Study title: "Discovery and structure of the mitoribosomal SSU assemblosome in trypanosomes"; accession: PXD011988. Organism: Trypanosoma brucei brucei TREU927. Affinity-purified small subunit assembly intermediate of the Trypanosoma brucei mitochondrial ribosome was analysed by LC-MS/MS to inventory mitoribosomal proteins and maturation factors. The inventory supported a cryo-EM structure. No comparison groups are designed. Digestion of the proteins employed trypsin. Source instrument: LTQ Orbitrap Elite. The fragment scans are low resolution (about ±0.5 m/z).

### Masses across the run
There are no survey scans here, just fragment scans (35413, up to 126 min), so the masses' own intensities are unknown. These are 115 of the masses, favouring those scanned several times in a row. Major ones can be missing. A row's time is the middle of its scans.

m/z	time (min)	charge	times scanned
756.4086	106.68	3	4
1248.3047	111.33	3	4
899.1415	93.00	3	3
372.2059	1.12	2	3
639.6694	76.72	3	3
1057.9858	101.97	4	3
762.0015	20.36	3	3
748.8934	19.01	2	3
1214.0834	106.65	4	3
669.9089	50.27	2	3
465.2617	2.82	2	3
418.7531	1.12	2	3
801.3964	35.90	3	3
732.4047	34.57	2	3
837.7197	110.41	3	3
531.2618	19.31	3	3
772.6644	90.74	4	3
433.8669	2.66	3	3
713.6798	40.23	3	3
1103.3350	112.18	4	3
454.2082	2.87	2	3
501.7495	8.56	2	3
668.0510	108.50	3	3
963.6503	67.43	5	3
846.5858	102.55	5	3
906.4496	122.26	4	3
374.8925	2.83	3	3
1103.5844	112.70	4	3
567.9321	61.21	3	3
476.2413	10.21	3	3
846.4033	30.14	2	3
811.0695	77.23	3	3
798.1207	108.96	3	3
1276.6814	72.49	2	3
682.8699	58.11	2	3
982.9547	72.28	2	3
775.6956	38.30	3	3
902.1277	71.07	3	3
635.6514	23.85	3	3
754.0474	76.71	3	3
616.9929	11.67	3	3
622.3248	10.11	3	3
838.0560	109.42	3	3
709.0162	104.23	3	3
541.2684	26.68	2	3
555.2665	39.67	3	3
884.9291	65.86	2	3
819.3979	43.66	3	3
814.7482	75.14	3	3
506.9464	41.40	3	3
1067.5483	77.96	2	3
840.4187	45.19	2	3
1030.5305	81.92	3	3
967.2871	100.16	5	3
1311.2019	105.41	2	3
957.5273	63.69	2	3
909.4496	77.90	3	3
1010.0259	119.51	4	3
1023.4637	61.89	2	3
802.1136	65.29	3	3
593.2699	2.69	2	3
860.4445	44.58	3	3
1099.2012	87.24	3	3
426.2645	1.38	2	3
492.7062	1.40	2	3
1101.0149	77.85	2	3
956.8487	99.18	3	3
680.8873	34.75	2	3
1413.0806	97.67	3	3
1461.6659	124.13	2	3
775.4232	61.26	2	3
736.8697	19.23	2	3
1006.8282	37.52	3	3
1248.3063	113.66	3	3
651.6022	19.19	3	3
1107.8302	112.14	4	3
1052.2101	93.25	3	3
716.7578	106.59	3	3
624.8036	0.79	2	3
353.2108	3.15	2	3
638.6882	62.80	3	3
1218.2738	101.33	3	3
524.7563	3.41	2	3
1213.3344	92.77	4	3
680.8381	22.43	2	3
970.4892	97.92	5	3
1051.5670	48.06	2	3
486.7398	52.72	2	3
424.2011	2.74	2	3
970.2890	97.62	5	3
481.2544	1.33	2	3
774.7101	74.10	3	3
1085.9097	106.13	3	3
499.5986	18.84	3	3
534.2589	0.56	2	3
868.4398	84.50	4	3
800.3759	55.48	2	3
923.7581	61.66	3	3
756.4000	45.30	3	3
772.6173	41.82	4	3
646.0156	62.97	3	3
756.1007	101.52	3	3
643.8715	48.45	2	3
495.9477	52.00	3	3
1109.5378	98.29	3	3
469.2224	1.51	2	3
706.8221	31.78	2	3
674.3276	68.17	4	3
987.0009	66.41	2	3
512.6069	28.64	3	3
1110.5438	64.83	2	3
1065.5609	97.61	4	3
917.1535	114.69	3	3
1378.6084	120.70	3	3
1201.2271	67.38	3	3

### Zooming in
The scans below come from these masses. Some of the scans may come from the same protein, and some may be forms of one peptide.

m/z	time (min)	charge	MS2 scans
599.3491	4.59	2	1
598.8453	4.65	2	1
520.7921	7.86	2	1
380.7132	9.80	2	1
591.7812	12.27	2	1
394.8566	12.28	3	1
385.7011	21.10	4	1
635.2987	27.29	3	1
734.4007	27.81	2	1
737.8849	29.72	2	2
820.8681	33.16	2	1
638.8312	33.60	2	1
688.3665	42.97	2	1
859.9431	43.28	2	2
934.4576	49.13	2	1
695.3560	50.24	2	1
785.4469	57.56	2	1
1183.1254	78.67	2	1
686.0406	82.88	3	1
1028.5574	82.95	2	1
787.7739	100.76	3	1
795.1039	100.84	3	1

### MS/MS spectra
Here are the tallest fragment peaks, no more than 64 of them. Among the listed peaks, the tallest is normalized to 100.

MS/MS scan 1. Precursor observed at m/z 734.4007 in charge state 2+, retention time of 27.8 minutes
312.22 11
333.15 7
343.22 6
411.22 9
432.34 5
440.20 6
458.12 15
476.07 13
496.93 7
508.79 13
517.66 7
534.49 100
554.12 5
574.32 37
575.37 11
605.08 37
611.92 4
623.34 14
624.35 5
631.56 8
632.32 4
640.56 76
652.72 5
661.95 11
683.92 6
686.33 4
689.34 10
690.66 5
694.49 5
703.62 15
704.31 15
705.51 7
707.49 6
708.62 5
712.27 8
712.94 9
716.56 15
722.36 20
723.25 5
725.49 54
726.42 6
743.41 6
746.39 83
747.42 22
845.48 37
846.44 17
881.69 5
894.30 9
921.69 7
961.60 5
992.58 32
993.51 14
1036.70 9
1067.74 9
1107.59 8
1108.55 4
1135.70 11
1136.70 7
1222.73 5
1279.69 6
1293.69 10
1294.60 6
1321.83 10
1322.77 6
Assignment: TSPDWRPPVVSVK
Probability: 0.98
Protein: Pentacotripeptide-repeat region of PRORP domain-containing protein (Tb10.389.0260, Q388S7)
Ion assignments: 333.15 y3, 432.34 y4, 881.69 y8, 1067.74 y9, 534.49 y9^2, 1279.69 y11, 640.56 y11^2, 683.92 y12^2, 743.41 b6, 1036.70 b9, 1135.70 b10, 1222.73 b11, 1321.83 b12, 707.49 y7-H2O, 631.56 y11-H2O^2, 1136.70 b10 isotope, 1322.77 b12 isotope

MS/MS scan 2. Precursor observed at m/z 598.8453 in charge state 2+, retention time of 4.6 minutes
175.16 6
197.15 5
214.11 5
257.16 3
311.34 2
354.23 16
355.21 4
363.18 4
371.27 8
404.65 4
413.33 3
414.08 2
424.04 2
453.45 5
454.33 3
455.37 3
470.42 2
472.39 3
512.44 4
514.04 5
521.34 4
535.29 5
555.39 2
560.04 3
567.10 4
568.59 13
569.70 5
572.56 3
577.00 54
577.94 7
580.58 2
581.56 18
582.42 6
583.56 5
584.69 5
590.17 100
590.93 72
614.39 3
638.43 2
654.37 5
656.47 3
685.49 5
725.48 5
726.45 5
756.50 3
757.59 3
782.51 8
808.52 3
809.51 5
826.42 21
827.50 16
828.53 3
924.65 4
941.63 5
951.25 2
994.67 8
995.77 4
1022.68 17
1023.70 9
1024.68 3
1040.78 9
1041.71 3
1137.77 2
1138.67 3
Assignment: RVNAAAAATPVR
Probability: 0.99
Protein: Pentacotripeptide-repeat region of PRORP domain-containing protein (Tb10.389.0260, Q388S7)
Ion assignments: 175.16 y1, 371.27 y3, 472.39 y4, 614.39 y6, 685.49 y7, 756.50 y8, 827.50 y9, 941.63 y10, 1040.78 y11, 654.37 b7, 725.48 b8, 826.42 b9, 1022.68 b11, 257.16 y2-NH3, 354.23 y3-NH3, 808.52 b9-H2O, 413.33 a4, 555.39 a6, 590.17 precursor-H2O^2, 355.21 y3-NH3 isotope, 828.53 y9 isotope, 1023.70 b11 isotope, 1041.71 y11 isotope

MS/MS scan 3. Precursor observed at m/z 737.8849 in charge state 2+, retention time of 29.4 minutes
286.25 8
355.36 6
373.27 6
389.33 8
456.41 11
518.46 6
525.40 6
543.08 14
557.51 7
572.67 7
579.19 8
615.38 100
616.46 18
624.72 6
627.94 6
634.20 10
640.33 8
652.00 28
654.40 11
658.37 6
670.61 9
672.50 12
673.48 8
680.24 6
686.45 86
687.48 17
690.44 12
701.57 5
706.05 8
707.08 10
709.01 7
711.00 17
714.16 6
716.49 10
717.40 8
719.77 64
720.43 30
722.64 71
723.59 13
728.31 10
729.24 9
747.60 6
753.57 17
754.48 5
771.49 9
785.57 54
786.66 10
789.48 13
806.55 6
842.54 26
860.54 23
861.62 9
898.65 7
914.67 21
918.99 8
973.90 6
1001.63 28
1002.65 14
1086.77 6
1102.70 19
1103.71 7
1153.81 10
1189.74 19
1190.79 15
Assignment: TALSTSEVAPELEK
Probability: 0.99
Protein: Pentacotripeptide-repeat region of PRORP domain-containing protein (Tb10.389.0260, Q388S7)
Ion assignments: 389.33 y3, 518.46 y4, 615.38 y5, 686.45 y6, 785.57 y7, 914.67 y8, 1001.63 y9, 1102.70 y10, 1189.74 y11, 652.00 y12^2, 286.25 b3, 373.27 b4, 690.44 b7, 789.48 b8, 860.54 b9, 1086.77 b11, 355.36 b4-H2O, 456.41 b5-H2O, 672.50 b7-H2O, 771.49 b8-H2O, 842.54 b9-H2O, 616.46 y5 isotope, 786.66 y7 isotope, 861.62 b9 isotope, 1002.65 y9 isotope, 1103.71 y10 isotope, 1190.79 y11 isotope

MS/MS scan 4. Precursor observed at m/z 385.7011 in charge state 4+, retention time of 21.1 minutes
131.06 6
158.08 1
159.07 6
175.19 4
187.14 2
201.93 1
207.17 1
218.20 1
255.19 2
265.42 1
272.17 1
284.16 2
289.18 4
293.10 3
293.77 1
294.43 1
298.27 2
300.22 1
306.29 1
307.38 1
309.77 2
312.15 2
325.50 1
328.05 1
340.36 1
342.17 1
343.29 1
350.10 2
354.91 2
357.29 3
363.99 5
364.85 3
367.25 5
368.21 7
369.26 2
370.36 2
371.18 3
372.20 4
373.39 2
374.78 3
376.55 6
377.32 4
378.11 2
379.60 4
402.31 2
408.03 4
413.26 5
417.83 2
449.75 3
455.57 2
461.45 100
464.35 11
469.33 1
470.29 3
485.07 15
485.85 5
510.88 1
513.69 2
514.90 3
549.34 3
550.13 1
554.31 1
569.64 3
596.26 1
Assignment: SAFHAVLAC(cam)AVTHR
Probability: 0.99
Protein: Pentacotripeptide-repeat region of PRORP domain-containing protein (Tb10.389.0260, Q388S7)
Ion assignments: 175.19 y1, 413.26 y3, 464.35 y8^2, 549.34 y10^2, 461.45 y12^3, 485.07 y13^3, 159.07 b2, 131.06 a2

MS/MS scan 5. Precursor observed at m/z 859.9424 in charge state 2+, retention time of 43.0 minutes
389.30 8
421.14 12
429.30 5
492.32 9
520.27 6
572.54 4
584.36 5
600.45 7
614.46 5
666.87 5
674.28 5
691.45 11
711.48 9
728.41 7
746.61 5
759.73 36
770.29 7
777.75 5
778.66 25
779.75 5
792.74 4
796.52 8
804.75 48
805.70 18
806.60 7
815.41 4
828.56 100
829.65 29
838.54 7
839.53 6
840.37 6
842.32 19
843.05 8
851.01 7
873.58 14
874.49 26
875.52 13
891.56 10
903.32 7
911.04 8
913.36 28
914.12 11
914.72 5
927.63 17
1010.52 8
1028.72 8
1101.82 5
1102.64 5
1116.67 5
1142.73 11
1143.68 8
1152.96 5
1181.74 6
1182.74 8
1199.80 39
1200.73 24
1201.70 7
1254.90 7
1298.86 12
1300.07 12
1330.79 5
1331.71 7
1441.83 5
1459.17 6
Assignment: YPC(cam)VGNTVPQTLLEK
Probability: 0.99
Protein: Pentacotripeptide-repeat region of PRORP domain-containing protein (Tb10.389.0260, Q388S7)
Ion assignments: 389.30 y3, 828.56 y7, 927.63 y8, 1028.72 y9, 1142.73 y10, 1199.80 y11, 600.45 y11^2, 1298.86 y12, 778.66 y14^2, 421.14 b3, 520.27 b4, 691.45 b6, 891.56 b8, 1116.67 b10, 1330.79 b12, 1181.74 y11-H2O, 1182.74 y11-NH3, 1441.83 y13-NH3, 674.28 b6-NH3, 873.58 b8-H2O, 874.49 b8-NH3, 492.32 a4, 851.01 precursor-H2O^2, 829.65 y7 isotope, 875.52 b8-NH3 isotope, 1143.68 y10 isotope, 1200.73 y11 isotope

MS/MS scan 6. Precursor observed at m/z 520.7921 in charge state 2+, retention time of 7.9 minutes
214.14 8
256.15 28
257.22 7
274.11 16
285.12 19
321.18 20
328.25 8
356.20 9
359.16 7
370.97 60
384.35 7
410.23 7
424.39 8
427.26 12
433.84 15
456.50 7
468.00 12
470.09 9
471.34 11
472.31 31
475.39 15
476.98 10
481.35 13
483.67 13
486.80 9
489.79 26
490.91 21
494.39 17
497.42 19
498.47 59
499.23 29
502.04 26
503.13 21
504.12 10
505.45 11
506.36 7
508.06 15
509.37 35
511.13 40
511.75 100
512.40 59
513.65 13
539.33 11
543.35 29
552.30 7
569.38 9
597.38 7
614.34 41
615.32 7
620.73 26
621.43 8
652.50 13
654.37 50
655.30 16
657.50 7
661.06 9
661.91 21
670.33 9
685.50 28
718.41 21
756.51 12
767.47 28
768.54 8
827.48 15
Against scan 2, this peptide measures about 156.11 Da lighter. Recurring here: scan 2's y4, y6, y7, y8 and y9. Shifted by that mass: that scan's b8 to 569.38 (b7 here), b9 to 670.33 (b8 here).
Assignment: VNAAAAATPVR
Probability: 0.90
Protein: Pentacotripeptide-repeat region of PRORP domain-containing protein (Tb10.389.0260, Q388S7)
Ion assignments: 274.11 y2, 472.31 y4, 543.35 y5, 614.34 y6, 685.50 y7, 756.51 y8, 827.48 y9, 471.34 y10^2, 214.14 b2, 285.12 b3, 356.20 b4, 427.26 b5, 569.38 b7, 670.33 b8, 767.47 b9, 256.15 y2-H2O, 597.38 y6-NH3, 410.23 b5-NH3, 552.30 b7-NH3, 328.25 a4, 511.75 precursor-H2O^2, 615.32 y6 isotope, 768.54 b9 isotope

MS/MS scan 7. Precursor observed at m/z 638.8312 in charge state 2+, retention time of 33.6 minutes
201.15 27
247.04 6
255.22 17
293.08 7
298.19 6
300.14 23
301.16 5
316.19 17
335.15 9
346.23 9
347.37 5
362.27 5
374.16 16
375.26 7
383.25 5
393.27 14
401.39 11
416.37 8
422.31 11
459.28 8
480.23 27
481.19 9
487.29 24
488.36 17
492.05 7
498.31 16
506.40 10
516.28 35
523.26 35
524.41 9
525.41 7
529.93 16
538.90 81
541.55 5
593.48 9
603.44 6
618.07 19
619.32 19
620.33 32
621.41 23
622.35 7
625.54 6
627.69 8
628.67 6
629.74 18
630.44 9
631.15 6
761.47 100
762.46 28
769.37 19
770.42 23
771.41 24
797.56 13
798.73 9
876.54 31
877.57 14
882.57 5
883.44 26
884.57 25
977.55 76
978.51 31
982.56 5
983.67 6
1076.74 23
Assignment: SLVTDPALSMSR
Probability: 0.99
Protein: Pentacotripeptide-repeat region of PRORP domain-containing protein (Tb10.389.0260, Q388S7)
Ion assignments: 393.27 y3, 480.23 y4, 593.48 y5, 761.47 y7, 876.54 y8, 977.55 y9, 1076.74 y10, 538.90 y10^2, 201.15 b2, 300.14 b3, 401.39 b4, 516.28 b5, 797.56 b8, 884.57 b9, 383.25 b4-H2O, 498.31 b5-H2O, 629.74 precursor-H2O^2, 481.19 y4 isotope, 762.46 y7 isotope, 877.57 y8 isotope, 978.51 y9 isotope

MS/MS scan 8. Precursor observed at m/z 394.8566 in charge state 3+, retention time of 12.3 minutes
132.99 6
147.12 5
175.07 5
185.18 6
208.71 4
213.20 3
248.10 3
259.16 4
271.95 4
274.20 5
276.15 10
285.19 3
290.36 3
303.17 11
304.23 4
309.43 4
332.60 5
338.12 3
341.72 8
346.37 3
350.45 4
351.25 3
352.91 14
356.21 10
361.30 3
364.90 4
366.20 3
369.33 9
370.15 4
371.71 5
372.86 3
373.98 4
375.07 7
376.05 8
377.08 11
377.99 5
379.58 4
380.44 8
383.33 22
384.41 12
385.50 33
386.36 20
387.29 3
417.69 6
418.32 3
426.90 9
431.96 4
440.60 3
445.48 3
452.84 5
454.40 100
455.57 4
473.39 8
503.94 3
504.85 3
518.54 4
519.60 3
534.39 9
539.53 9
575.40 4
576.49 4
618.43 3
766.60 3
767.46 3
Assignment: DC(cam)DRYGIGVK
Probability: 0.99
Protein: Pentacotripeptide-repeat region of PRORP domain-containing protein (Tb10.389.0260, Q388S7)
Ion assignments: 147.12 y1, 303.17 y3, 473.39 y5, 454.40 y8^2, 534.39 y9^2, 276.15 b2, 248.10 a2

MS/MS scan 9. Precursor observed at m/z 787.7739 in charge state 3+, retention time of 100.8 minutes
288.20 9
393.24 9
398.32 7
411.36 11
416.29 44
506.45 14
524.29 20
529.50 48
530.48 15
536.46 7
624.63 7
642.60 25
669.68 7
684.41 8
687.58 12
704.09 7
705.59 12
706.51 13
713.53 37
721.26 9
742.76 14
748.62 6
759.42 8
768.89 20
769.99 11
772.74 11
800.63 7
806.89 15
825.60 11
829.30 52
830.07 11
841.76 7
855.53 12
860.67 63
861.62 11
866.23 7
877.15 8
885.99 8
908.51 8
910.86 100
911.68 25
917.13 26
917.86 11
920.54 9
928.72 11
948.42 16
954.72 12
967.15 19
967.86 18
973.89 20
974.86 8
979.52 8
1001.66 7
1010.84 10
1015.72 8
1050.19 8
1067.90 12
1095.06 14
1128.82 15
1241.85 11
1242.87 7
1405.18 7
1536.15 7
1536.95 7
Assignment: EVLSLYPAYGEALELALLQLR
Probability: 0.99
Protein: Pentacotripeptide-repeat region of PRORP domain-containing protein (Tb10.389.0260, Q388S7)
Ion assignments: 288.20 y2, 416.29 y3, 529.50 y4, 642.60 y5, 713.53 y6, 829.30 y15^2, 910.86 y16^2, 967.15 y17^2, 1010.84 y18^2, 705.59 b6, 704.09 b13^2, 860.67 b16^2, 917.13 b17^2, 973.89 b18^2, 398.32 y3-H2O, 624.63 y5-H2O, 1001.66 y18-H2O^2, 411.36 b4-H2O, 524.29 b5-H2O, 687.58 b6-H2O, 855.53 b8-H2O, 759.42 b14-H2O^2, 530.48 y4 isotope

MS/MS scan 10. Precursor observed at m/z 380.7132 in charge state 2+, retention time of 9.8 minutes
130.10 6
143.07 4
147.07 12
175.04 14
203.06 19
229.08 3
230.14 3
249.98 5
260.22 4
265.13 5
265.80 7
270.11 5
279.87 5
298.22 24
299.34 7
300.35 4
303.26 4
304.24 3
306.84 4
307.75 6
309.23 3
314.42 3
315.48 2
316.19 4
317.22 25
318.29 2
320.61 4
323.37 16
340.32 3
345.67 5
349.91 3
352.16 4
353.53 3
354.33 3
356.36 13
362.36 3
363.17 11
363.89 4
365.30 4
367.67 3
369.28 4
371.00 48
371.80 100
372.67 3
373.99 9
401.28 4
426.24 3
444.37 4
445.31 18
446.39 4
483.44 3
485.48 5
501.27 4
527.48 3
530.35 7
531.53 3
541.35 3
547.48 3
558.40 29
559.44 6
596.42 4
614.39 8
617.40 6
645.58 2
Assignment: DSLQGLK
Probability: 0.99
Protein: Pentacotripeptide-repeat region of PRORP domain-containing protein (Tb10.389.0260, Q388S7)
Ion assignments: 147.07 y1, 260.22 y2, 317.22 y3, 445.31 y4, 558.40 y5, 323.37 y6^2, 203.06 b2, 316.19 b3, 501.27 b5, 614.39 b6, 130.10 y1-NH3, 541.35 y5-NH3, 298.22 b3-H2O, 426.24 b4-H2O, 175.04 a2, 371.80 precursor-H2O^2, 446.39 y4 isotope, 559.44 y5 isotope

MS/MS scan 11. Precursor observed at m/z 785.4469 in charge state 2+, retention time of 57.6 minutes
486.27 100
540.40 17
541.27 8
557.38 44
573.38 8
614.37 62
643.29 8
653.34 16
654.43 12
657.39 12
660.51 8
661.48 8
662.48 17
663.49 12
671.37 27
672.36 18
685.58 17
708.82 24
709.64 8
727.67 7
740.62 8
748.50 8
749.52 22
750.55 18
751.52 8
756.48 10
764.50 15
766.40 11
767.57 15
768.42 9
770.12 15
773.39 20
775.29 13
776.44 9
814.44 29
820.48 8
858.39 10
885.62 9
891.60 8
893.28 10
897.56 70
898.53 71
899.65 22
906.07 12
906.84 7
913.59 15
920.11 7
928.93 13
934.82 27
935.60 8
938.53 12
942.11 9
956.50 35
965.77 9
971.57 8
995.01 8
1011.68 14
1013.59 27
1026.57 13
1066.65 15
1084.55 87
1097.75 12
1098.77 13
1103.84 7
Assignment: TTLEVLVEAGAPLTR
Probability: 0.99
Protein: Pentacotripeptide-repeat region of PRORP domain-containing protein (Tb10.389.0260, Q388S7)
Ion assignments: 486.27 y4, 557.38 y5, 614.37 y6, 814.44 y8, 913.59 y9, 1026.57 y10, 657.39 b6, 756.48 b7, 956.50 b9, 1013.59 b10, 1084.55 b11, 938.53 b9-H2O, 1066.65 b11-H2O

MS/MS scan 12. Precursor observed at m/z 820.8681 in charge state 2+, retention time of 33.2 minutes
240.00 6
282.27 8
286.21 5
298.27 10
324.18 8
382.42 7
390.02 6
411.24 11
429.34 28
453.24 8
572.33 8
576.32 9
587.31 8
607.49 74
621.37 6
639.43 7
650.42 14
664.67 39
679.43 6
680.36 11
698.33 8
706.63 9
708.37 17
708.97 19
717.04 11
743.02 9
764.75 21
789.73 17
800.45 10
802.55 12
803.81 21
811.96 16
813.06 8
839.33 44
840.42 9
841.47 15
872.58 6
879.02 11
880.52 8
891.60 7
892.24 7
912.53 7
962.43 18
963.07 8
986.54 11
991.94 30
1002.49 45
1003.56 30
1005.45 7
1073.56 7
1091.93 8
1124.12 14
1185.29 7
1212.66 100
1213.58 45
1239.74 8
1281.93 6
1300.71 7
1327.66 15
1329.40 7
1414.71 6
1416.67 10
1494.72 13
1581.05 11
Assignment: LLSDPLYC(cam)EC(cam)GGEK
Probability: 0.99
Protein: Pentacotripeptide-repeat region of PRORP domain-containing protein (Tb10.389.0260, Q388S7)
Ion assignments: 679.43 y6, 839.33 y7, 1002.49 y8, 1212.66 y10, 1327.66 y11, 664.67 y11^2, 1414.71 y12, 764.75 y13^2, 429.34 b4, 639.43 b6, 802.55 b7, 962.43 b8, 1494.72 b13, 621.37 b6-H2O, 1073.56 b9-H2O, 286.21 a3, 411.24 b4-H2O or y7-H2O^2, 811.96 precursor-H2O^2, 840.42 y7 isotope, 1003.56 y8 isotope, 1213.58 y10 isotope

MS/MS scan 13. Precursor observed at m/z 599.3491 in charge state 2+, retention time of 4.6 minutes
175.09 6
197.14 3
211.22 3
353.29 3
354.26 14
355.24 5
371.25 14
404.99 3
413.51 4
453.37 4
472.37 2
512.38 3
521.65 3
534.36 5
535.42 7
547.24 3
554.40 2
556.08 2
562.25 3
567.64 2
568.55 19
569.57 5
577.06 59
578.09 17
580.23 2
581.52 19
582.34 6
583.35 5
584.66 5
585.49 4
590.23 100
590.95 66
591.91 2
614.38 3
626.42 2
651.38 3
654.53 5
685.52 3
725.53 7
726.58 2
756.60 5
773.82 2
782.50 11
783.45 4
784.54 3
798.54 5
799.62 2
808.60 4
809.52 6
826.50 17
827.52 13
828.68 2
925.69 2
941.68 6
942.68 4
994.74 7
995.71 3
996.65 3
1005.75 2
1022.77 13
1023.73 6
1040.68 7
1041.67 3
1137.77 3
Assignment: RVNAAAAATPVR picked at isotope +1
Probability: 0.99
Protein: Pentacotripeptide-repeat region of PRORP domain-containing protein (Tb10.389.0260, Q388S7)
Ion assignments: 175.09 y1, 371.25 y3, 472.37 y4, 614.38 y6, 685.52 y7, 756.60 y8, 941.68 y10, 1040.68 y11, 512.38 b5, 654.53 b7, 725.53 b8, 826.50 b9, 1022.77 b11, 354.26 y3-NH3, 808.60 b9-H2O, 798.54 a9, 590.23 precursor-H2O^2, 726.58 b8 isotope, 942.68 y10 isotope, 1041.67 y11 isotope

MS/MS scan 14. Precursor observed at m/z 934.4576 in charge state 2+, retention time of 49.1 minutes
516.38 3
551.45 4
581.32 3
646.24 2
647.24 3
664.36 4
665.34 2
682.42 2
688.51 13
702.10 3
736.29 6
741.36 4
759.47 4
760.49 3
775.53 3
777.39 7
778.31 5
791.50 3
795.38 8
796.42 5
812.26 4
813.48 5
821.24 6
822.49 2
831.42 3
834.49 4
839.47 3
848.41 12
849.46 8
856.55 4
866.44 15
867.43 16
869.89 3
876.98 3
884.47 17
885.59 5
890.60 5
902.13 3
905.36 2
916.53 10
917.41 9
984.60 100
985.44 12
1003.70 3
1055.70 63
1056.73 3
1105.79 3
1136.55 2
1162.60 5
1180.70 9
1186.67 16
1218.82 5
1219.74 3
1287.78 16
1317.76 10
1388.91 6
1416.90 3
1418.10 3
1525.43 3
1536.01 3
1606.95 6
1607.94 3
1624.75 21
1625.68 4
Assignment: MNSFTTMAPQAPTFVPK
Probability: 0.99
Protein: Pentacotripeptide-repeat region of PRORP domain-containing protein (Tb10.389.0260, Q388S7)
Ion assignments: 688.51 y6, 759.47 y7, 984.60 y9, 1055.70 y10, 1186.67 y11, 1287.78 y12, 1388.91 y13, 1536.01 y14, 581.32 b5, 682.42 b6, 813.48 b7, 884.47 b8, 1180.70 b11, 1624.75 b15, 664.36 b6-H2O, 795.38 b7-H2O, 866.44 b8-H2O, 867.43 b8-NH3, 1162.60 b11-H2O, 1606.95 b15-H2O, 760.49 y7 isotope, 885.59 b8 isotope, 985.44 y9 isotope, 1056.73 y10 isotope, 1625.68 b15 isotope

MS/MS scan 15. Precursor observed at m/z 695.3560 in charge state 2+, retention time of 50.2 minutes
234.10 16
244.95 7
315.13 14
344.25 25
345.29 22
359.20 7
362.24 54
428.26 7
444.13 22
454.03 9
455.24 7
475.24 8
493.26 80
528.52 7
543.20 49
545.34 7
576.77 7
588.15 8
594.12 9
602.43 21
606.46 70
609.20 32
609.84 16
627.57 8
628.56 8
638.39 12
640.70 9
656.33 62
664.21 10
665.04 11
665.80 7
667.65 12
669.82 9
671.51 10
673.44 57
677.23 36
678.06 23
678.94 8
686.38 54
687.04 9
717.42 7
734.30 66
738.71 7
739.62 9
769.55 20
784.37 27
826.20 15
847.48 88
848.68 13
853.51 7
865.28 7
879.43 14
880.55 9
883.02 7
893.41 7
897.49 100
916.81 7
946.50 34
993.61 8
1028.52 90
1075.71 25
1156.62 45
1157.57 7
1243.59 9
Assignment: DAQEVLQLMQSK
Probability: 0.99
Protein: Pentacotripeptide-repeat region of PRORP domain-containing protein (Tb10.389.0260, Q388S7)
Ion assignments: 234.10 y2, 362.24 y3, 493.26 y4, 606.46 y5, 734.30 y6, 847.48 y7, 946.50 y8, 1075.71 y9, 602.43 y10^2, 315.13 b3, 444.13 b4, 543.20 b5, 656.33 b6, 784.37 b7, 897.49 b8, 1028.52 b9, 1156.62 b10, 1243.59 b11, 344.25 y3-H2O, 475.24 y4-H2O, 717.42 y6-NH3, 879.43 b8-H2O, 686.38 precursor-H2O^2, 880.55 b8-H2O isotope, 1157.57 b10 isotope

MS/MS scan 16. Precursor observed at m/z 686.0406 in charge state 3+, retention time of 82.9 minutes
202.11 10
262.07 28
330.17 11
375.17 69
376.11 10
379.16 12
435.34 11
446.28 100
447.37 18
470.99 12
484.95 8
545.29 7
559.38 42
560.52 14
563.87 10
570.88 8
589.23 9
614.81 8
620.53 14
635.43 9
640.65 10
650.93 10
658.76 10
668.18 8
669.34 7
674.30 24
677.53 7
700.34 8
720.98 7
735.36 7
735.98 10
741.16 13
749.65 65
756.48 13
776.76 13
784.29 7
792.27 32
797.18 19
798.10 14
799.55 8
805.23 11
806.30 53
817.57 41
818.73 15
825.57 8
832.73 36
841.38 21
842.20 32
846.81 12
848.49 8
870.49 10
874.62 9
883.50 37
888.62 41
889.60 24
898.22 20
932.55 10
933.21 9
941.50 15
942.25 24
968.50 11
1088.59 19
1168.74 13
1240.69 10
Assignment: YQDVIHLVSLAEELALSR
Probability: 0.99
Protein: Pentacotripeptide-repeat region of PRORP domain-containing protein (Tb10.389.0260, Q388S7)
Ion assignments: 262.07 y2, 375.17 y3, 446.28 y4, 559.38 y5, 817.57 y7, 888.62 y8, 1088.59 y10, 650.93 y12^2, 825.57 y15^2, 589.23 y16^3, 756.48 b6, 435.34 b7^2, 968.50 b8, 484.95 b8^2, 1168.74 b10, 620.53 b11^2, 749.65 b13^2, 806.30 b14^2, 898.22 b16^2, 941.50 b17^2, 870.49 y8-H2O, 832.73 b15-H2O^2, 932.55 b17-H2O^2, 379.16 a3 or b6^2, 841.38 b15^2 or a7, 376.11 y3 isotope, 447.37 y4 isotope, 560.52 y5 isotope, 818.73 y7 isotope, 889.60 y8 isotope

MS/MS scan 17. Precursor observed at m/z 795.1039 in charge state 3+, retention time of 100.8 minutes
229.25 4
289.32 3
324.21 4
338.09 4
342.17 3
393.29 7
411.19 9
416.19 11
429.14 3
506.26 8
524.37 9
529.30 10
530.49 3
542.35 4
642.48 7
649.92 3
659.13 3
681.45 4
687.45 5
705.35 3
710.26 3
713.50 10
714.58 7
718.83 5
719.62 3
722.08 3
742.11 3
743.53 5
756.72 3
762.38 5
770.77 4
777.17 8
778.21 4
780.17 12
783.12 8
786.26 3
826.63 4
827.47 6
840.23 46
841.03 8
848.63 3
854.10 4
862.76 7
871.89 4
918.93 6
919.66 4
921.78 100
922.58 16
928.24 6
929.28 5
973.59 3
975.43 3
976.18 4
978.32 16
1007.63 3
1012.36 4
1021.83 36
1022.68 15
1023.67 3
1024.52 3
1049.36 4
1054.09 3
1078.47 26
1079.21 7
Against scan 9, the neutral mass is about 21.99 Da heavier. Recurring here: scan 9's b6, y3, y4, y5 and y6. Moved by the same mass, divided by the ion's charge: scan 9's y15^2 to 840.23, y16^2 to 921.78, y17^2 to 978.32, y18^2 to 1021.83.
Assignment: EVLSLYPAYGEALELALLQLR + a sodium ion in place of a proton (+21.982 Da) (site open)
Probability: 0.90
Protein: Pentacotripeptide-repeat region of PRORP domain-containing protein (Tb10.389.0260, Q388S7)
Ion assignments: 416.19 y3, 529.30 y4, 642.48 y5, 713.50 y6, 826.63 y7, 840.23 y15^2, 921.78 y16^2, 978.32 y17^2, 1021.83 y18^2, 1078.47 y19^2, 229.25 b2, 342.17 b3, 429.14 b4, 542.35 b5, 705.35 b6, 324.21 b3-H2O, 411.19 b4-H2O, 524.37 b5-H2O, 530.49 y4 isotope

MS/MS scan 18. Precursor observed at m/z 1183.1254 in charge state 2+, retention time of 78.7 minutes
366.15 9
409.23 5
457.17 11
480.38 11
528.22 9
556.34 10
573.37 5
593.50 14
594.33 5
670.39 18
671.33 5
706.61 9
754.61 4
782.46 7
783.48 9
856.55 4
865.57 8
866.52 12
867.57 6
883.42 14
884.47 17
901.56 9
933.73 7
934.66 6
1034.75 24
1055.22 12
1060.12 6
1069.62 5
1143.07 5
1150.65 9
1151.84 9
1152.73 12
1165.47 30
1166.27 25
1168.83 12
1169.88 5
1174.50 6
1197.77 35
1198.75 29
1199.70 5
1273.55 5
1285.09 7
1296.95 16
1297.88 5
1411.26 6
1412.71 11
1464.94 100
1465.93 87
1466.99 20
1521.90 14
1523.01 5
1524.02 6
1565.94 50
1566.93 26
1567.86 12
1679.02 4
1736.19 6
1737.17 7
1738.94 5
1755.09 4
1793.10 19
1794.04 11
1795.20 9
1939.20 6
Assignment: QQC(cam)GVGGLTPAVYTNLLLAYAR
Probability: 0.99
Protein: Pentacotripeptide-repeat region of PRORP domain-containing protein (Tb10.389.0260, Q388S7)
Ion assignments: 409.23 y3, 480.38 y4, 593.50 y5, 706.61 y6, 933.73 y8, 1034.75 y9, 1197.77 y10, 1296.95 y11, 1464.94 y13, 1565.94 y14, 1679.02 y15, 1736.19 y16, 1793.10 y17, 1055.22 y20^2, 573.37 b5, 901.56 b9, 1069.62 b11, 1168.83 b12, 457.17 b4-NH3, 556.34 b5-NH3, 670.39 b7-NH3, 782.46 b8-H2O, 783.48 b8-NH3, 883.42 b9-H2O, 884.47 b9-NH3, 1150.65 b12-H2O, 1755.09 b17-H2O, 1939.20 b19-H2O, 594.33 y5 isotope, 671.33 b7-NH3 isotope, 1169.88 b12 isotope, 1198.75 y10 isotope, 1297.88 y11 isotope, 1465.93 y13 isotope, 1566.93 y14 isotope, 1737.17 y16 isotope, 1794.04 y17 isotope

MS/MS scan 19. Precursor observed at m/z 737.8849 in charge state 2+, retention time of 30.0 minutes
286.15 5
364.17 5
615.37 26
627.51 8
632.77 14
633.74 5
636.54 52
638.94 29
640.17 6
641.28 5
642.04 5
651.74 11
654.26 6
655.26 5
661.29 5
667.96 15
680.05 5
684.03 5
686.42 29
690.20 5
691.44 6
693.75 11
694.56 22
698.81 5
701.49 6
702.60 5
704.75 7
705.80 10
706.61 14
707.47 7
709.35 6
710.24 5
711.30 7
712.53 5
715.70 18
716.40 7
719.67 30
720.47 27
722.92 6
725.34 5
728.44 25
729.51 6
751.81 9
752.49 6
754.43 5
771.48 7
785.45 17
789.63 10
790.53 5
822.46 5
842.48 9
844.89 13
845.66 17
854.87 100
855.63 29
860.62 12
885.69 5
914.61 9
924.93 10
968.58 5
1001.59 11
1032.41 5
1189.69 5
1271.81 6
Same precursor as scan 3. Shared peaks include scan 3's b8, b9, y5, y6, y7, y8, y9 and y11.
Assignment: TALSTSEVAPELEK
Probability: 0.99
Protein: Pentacotripeptide-repeat region of PRORP domain-containing protein (Tb10.389.0260, Q388S7)
Ion assignments: 615.37 y5, 686.42 y6, 785.45 y7, 914.61 y8, 1001.59 y9, 1189.69 y11, 286.15 b3, 690.20 b7, 789.63 b8, 860.62 b9, 771.48 b8-H2O, 842.48 b9-H2O, 790.53 b8 isotope

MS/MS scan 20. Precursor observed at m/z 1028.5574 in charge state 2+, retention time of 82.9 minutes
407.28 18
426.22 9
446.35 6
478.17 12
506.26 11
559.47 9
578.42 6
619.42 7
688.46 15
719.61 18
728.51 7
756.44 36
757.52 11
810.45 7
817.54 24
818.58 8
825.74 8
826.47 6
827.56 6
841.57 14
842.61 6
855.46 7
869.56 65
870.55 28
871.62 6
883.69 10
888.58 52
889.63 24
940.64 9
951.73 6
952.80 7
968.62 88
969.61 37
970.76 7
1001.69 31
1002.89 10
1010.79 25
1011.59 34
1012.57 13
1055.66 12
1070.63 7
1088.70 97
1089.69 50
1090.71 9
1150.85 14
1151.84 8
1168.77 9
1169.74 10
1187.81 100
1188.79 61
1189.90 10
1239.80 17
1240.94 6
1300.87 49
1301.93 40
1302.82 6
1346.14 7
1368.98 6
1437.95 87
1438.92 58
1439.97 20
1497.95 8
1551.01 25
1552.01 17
Same neutral mass as scan 16, at another charge and at about the same time. Shared peaks include that scan's b8, b10, y4, y5, y7, y8, y10 and y15^2.
Assignment: YQDVIHLVSLAEELALSR
Probability: 0.98
Protein: Pentacotripeptide-repeat region of PRORP domain-containing protein (Tb10.389.0260, Q388S7)
Ion assignments: 446.35 y4, 559.47 y5, 688.46 y6, 817.54 y7, 888.58 y8, 1001.69 y9, 1088.70 y10, 1187.81 y11, 1300.87 y12, 1437.95 y13, 719.61 y13^2, 1551.01 y14, 825.74 y15^2, 407.28 b3, 506.26 b4, 619.42 b5, 756.44 b6, 869.56 b7, 968.62 b8, 1055.66 b9, 1168.77 b10, 1239.80 b11, 1368.98 b12, 1497.95 b13, 1070.63 y10-H2O, 1169.74 y11-H2O, 951.73 b8-NH3, 728.51 a6, 841.57 a7, 940.64 a8, 757.52 b6 isotope, 818.58 y7 isotope, 889.63 y8 isotope, 969.61 b8 isotope, 1002.89 y9 isotope, 1089.69 y10 isotope, 1188.79 y11 isotope, 1240.94 b11 isotope, 1301.93 y12 isotope, 1438.92 y13 isotope, 1552.01 y14 isotope

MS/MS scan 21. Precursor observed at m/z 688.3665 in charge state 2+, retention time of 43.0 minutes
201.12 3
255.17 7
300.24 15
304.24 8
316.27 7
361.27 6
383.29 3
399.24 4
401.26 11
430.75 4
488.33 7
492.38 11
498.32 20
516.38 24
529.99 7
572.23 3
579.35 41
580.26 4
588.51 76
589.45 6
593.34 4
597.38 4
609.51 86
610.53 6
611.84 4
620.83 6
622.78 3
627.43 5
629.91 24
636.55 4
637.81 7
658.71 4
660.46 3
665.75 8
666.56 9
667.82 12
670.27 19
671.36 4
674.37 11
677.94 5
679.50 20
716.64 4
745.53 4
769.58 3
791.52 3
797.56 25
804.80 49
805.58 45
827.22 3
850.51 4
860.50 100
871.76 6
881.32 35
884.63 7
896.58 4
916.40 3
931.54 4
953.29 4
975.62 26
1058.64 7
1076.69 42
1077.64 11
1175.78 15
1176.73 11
Against scan 7, the neutral mass is about 99.07 Da heavier. The peaks in common include scan 7's b2, b3, b4, b5, b8 and b9. Shifted by that mass: scan 7's y3 to 492.38 (y4 here), y4 to 579.35 (y5 here), y7 to 860.50 (y8 here), y8 to 975.62 (y9 here), y9 to 1076.69 (y10 here).
Assignment: SLVTDPALSMSRV
Probability: 0.99
Protein: Pentacotripeptide-repeat region of PRORP domain-containing protein (Tb10.389.0260, Q388S7)
Ion assignments: 361.27 y3, 492.38 y4, 579.35 y5, 860.50 y8, 975.62 y9, 1076.69 y10, 1175.78 y11, 588.51 y11^2, 201.12 b2, 300.24 b3, 401.26 b4, 516.38 b5, 797.56 b8, 884.63 b9, 629.91 b12^2, 674.37 y6-H2O, 745.53 y7-H2O, 1058.64 y10-H2O, 383.29 b4-H2O, 498.32 b5-H2O, 666.56 b7-H2O, 769.58 a8, 679.50 precursor-H2O^2, 580.26 y5 isotope, 1077.64 y10 isotope, 1176.73 y11 isotope

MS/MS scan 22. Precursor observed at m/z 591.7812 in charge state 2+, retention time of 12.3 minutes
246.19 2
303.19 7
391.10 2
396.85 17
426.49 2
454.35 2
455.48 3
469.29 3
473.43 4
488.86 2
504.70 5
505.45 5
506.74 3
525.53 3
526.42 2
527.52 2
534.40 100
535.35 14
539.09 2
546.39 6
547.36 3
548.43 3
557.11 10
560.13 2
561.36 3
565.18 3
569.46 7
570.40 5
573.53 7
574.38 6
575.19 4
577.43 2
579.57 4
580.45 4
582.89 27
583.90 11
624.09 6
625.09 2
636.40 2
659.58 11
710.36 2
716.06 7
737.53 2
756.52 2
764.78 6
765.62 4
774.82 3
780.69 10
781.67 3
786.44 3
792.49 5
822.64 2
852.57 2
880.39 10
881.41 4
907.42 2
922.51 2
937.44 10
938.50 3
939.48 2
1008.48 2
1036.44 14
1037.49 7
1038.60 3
Assignment: DC(cam)DRYGIGVK
Probability: 0.99
Protein: Pentacotripeptide-repeat region of PRORP domain-containing protein (Tb10.389.0260, Q388S7)
Ion assignments: 246.19 y2, 303.19 y3, 636.40 y6, 792.49 y7, 396.85 y7^2, 907.42 y8, 534.40 y9^2, 391.10 b3, 710.36 b5, 880.39 b7, 937.44 b8, 1036.44 b9, 582.89 precursor-H2O^2, 881.41 b7 isotope, 938.50 b8 isotope, 1037.49 b9 isotope

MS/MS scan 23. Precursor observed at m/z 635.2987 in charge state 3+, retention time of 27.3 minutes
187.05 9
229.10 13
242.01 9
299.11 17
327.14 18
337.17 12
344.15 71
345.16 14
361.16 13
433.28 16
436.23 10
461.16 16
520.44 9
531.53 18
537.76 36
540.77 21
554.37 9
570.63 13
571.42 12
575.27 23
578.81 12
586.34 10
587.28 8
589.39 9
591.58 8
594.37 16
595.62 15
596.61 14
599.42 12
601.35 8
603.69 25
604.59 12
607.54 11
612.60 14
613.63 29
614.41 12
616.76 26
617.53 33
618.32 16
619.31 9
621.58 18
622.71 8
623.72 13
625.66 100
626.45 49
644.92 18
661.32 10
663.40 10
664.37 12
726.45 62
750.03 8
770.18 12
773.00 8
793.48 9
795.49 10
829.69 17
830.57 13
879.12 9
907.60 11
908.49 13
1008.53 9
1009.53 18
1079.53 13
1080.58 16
Assignment: no peptide assigned

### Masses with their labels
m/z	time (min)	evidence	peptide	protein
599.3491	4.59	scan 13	RVNAAAAATPVR picked at isotope +1	Pentacotripeptide-repeat region of PRORP domain-containing protein (Q388S7)
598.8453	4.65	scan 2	RVNAAAAATPVR	Pentacotripeptide-repeat region of PRORP domain-containing protein (Q388S7)
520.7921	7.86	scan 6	VNAAAAATPVR	Pentacotripeptide-repeat region of PRORP domain-containing protein (Q388S7)
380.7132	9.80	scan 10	DSLQGLK	Pentacotripeptide-repeat region of PRORP domain-containing protein (Q388S7)
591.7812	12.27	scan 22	DC(cam)DRYGIGVK	Pentacotripeptide-repeat region of PRORP domain-containing protein (Q388S7)
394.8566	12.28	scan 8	DC(cam)DRYGIGVK	Pentacotripeptide-repeat region of PRORP domain-containing protein (Q388S7)
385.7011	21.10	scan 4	SAFHAVLAC(cam)AVTHR	Pentacotripeptide-repeat region of PRORP domain-containing protein (Q388S7)
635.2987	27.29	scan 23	unknown	-
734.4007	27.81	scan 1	TSPDWRPPVVSVK	Pentacotripeptide-repeat region of PRORP domain-containing protein (Q388S7)
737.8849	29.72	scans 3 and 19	TALSTSEVAPELEK	Pentacotripeptide-repeat region of PRORP domain-containing protein (Q388S7)
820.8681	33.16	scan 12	LLSDPLYC(cam)EC(cam)GGEK	Pentacotripeptide-repeat region of PRORP domain-containing protein (Q388S7)
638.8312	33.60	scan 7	SLVTDPALSMSR	Pentacotripeptide-repeat region of PRORP domain-containing protein (Q388S7)
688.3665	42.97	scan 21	SLVTDPALSMSRV	Pentacotripeptide-repeat region of PRORP domain-containing protein (Q388S7)
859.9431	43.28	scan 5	YPC(cam)VGNTVPQTLLEK	Pentacotripeptide-repeat region of PRORP domain-containing protein (Q388S7)
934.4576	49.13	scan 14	MNSFTTMAPQAPTFVPK	Pentacotripeptide-repeat region of PRORP domain-containing protein (Q388S7)
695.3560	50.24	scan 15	DAQEVLQLMQSK	Pentacotripeptide-repeat region of PRORP domain-containing protein (Q388S7)
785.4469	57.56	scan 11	TTLEVLVEAGAPLTR	Pentacotripeptide-repeat region of PRORP domain-containing protein (Q388S7)
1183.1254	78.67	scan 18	QQC(cam)GVGGLTPAVYTNLLLAYAR	Pentacotripeptide-repeat region of PRORP domain-containing protein (Q388S7)
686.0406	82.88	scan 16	YQDVIHLVSLAEELALSR	Pentacotripeptide-repeat region of PRORP domain-containing protein (Q388S7)
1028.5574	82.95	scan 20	YQDVIHLVSLAEELALSR	Pentacotripeptide-repeat region of PRORP domain-containing protein (Q388S7)
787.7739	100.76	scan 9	EVLSLYPAYGEALELALLQLR	Pentacotripeptide-repeat region of PRORP domain-containing protein (Q388S7)
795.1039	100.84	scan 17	EVLSLYPAYGEALELALLQLR and a sodium ion in place of a proton (+21.982 Da), position not fixed by the fragments	Pentacotripeptide-repeat region of PRORP domain-containing protein (Q388S7)

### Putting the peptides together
- Scans 1, 2, 3, 4, 5, 6, 7, 8, 9, 10, 11, 12, 13, 14, 15, 16, 17, 18, 19, 20, 21 and 22: 17 peptides of Pentacotripeptide-repeat region of PRORP domain-containing protein (Tb10.389.0260, Q388S7). These scans cover residues 490-511, 520-560, 605-619, 625-659, 683-699, 745-770, 788-815, 884-890 and 903-928 of its 928 residues.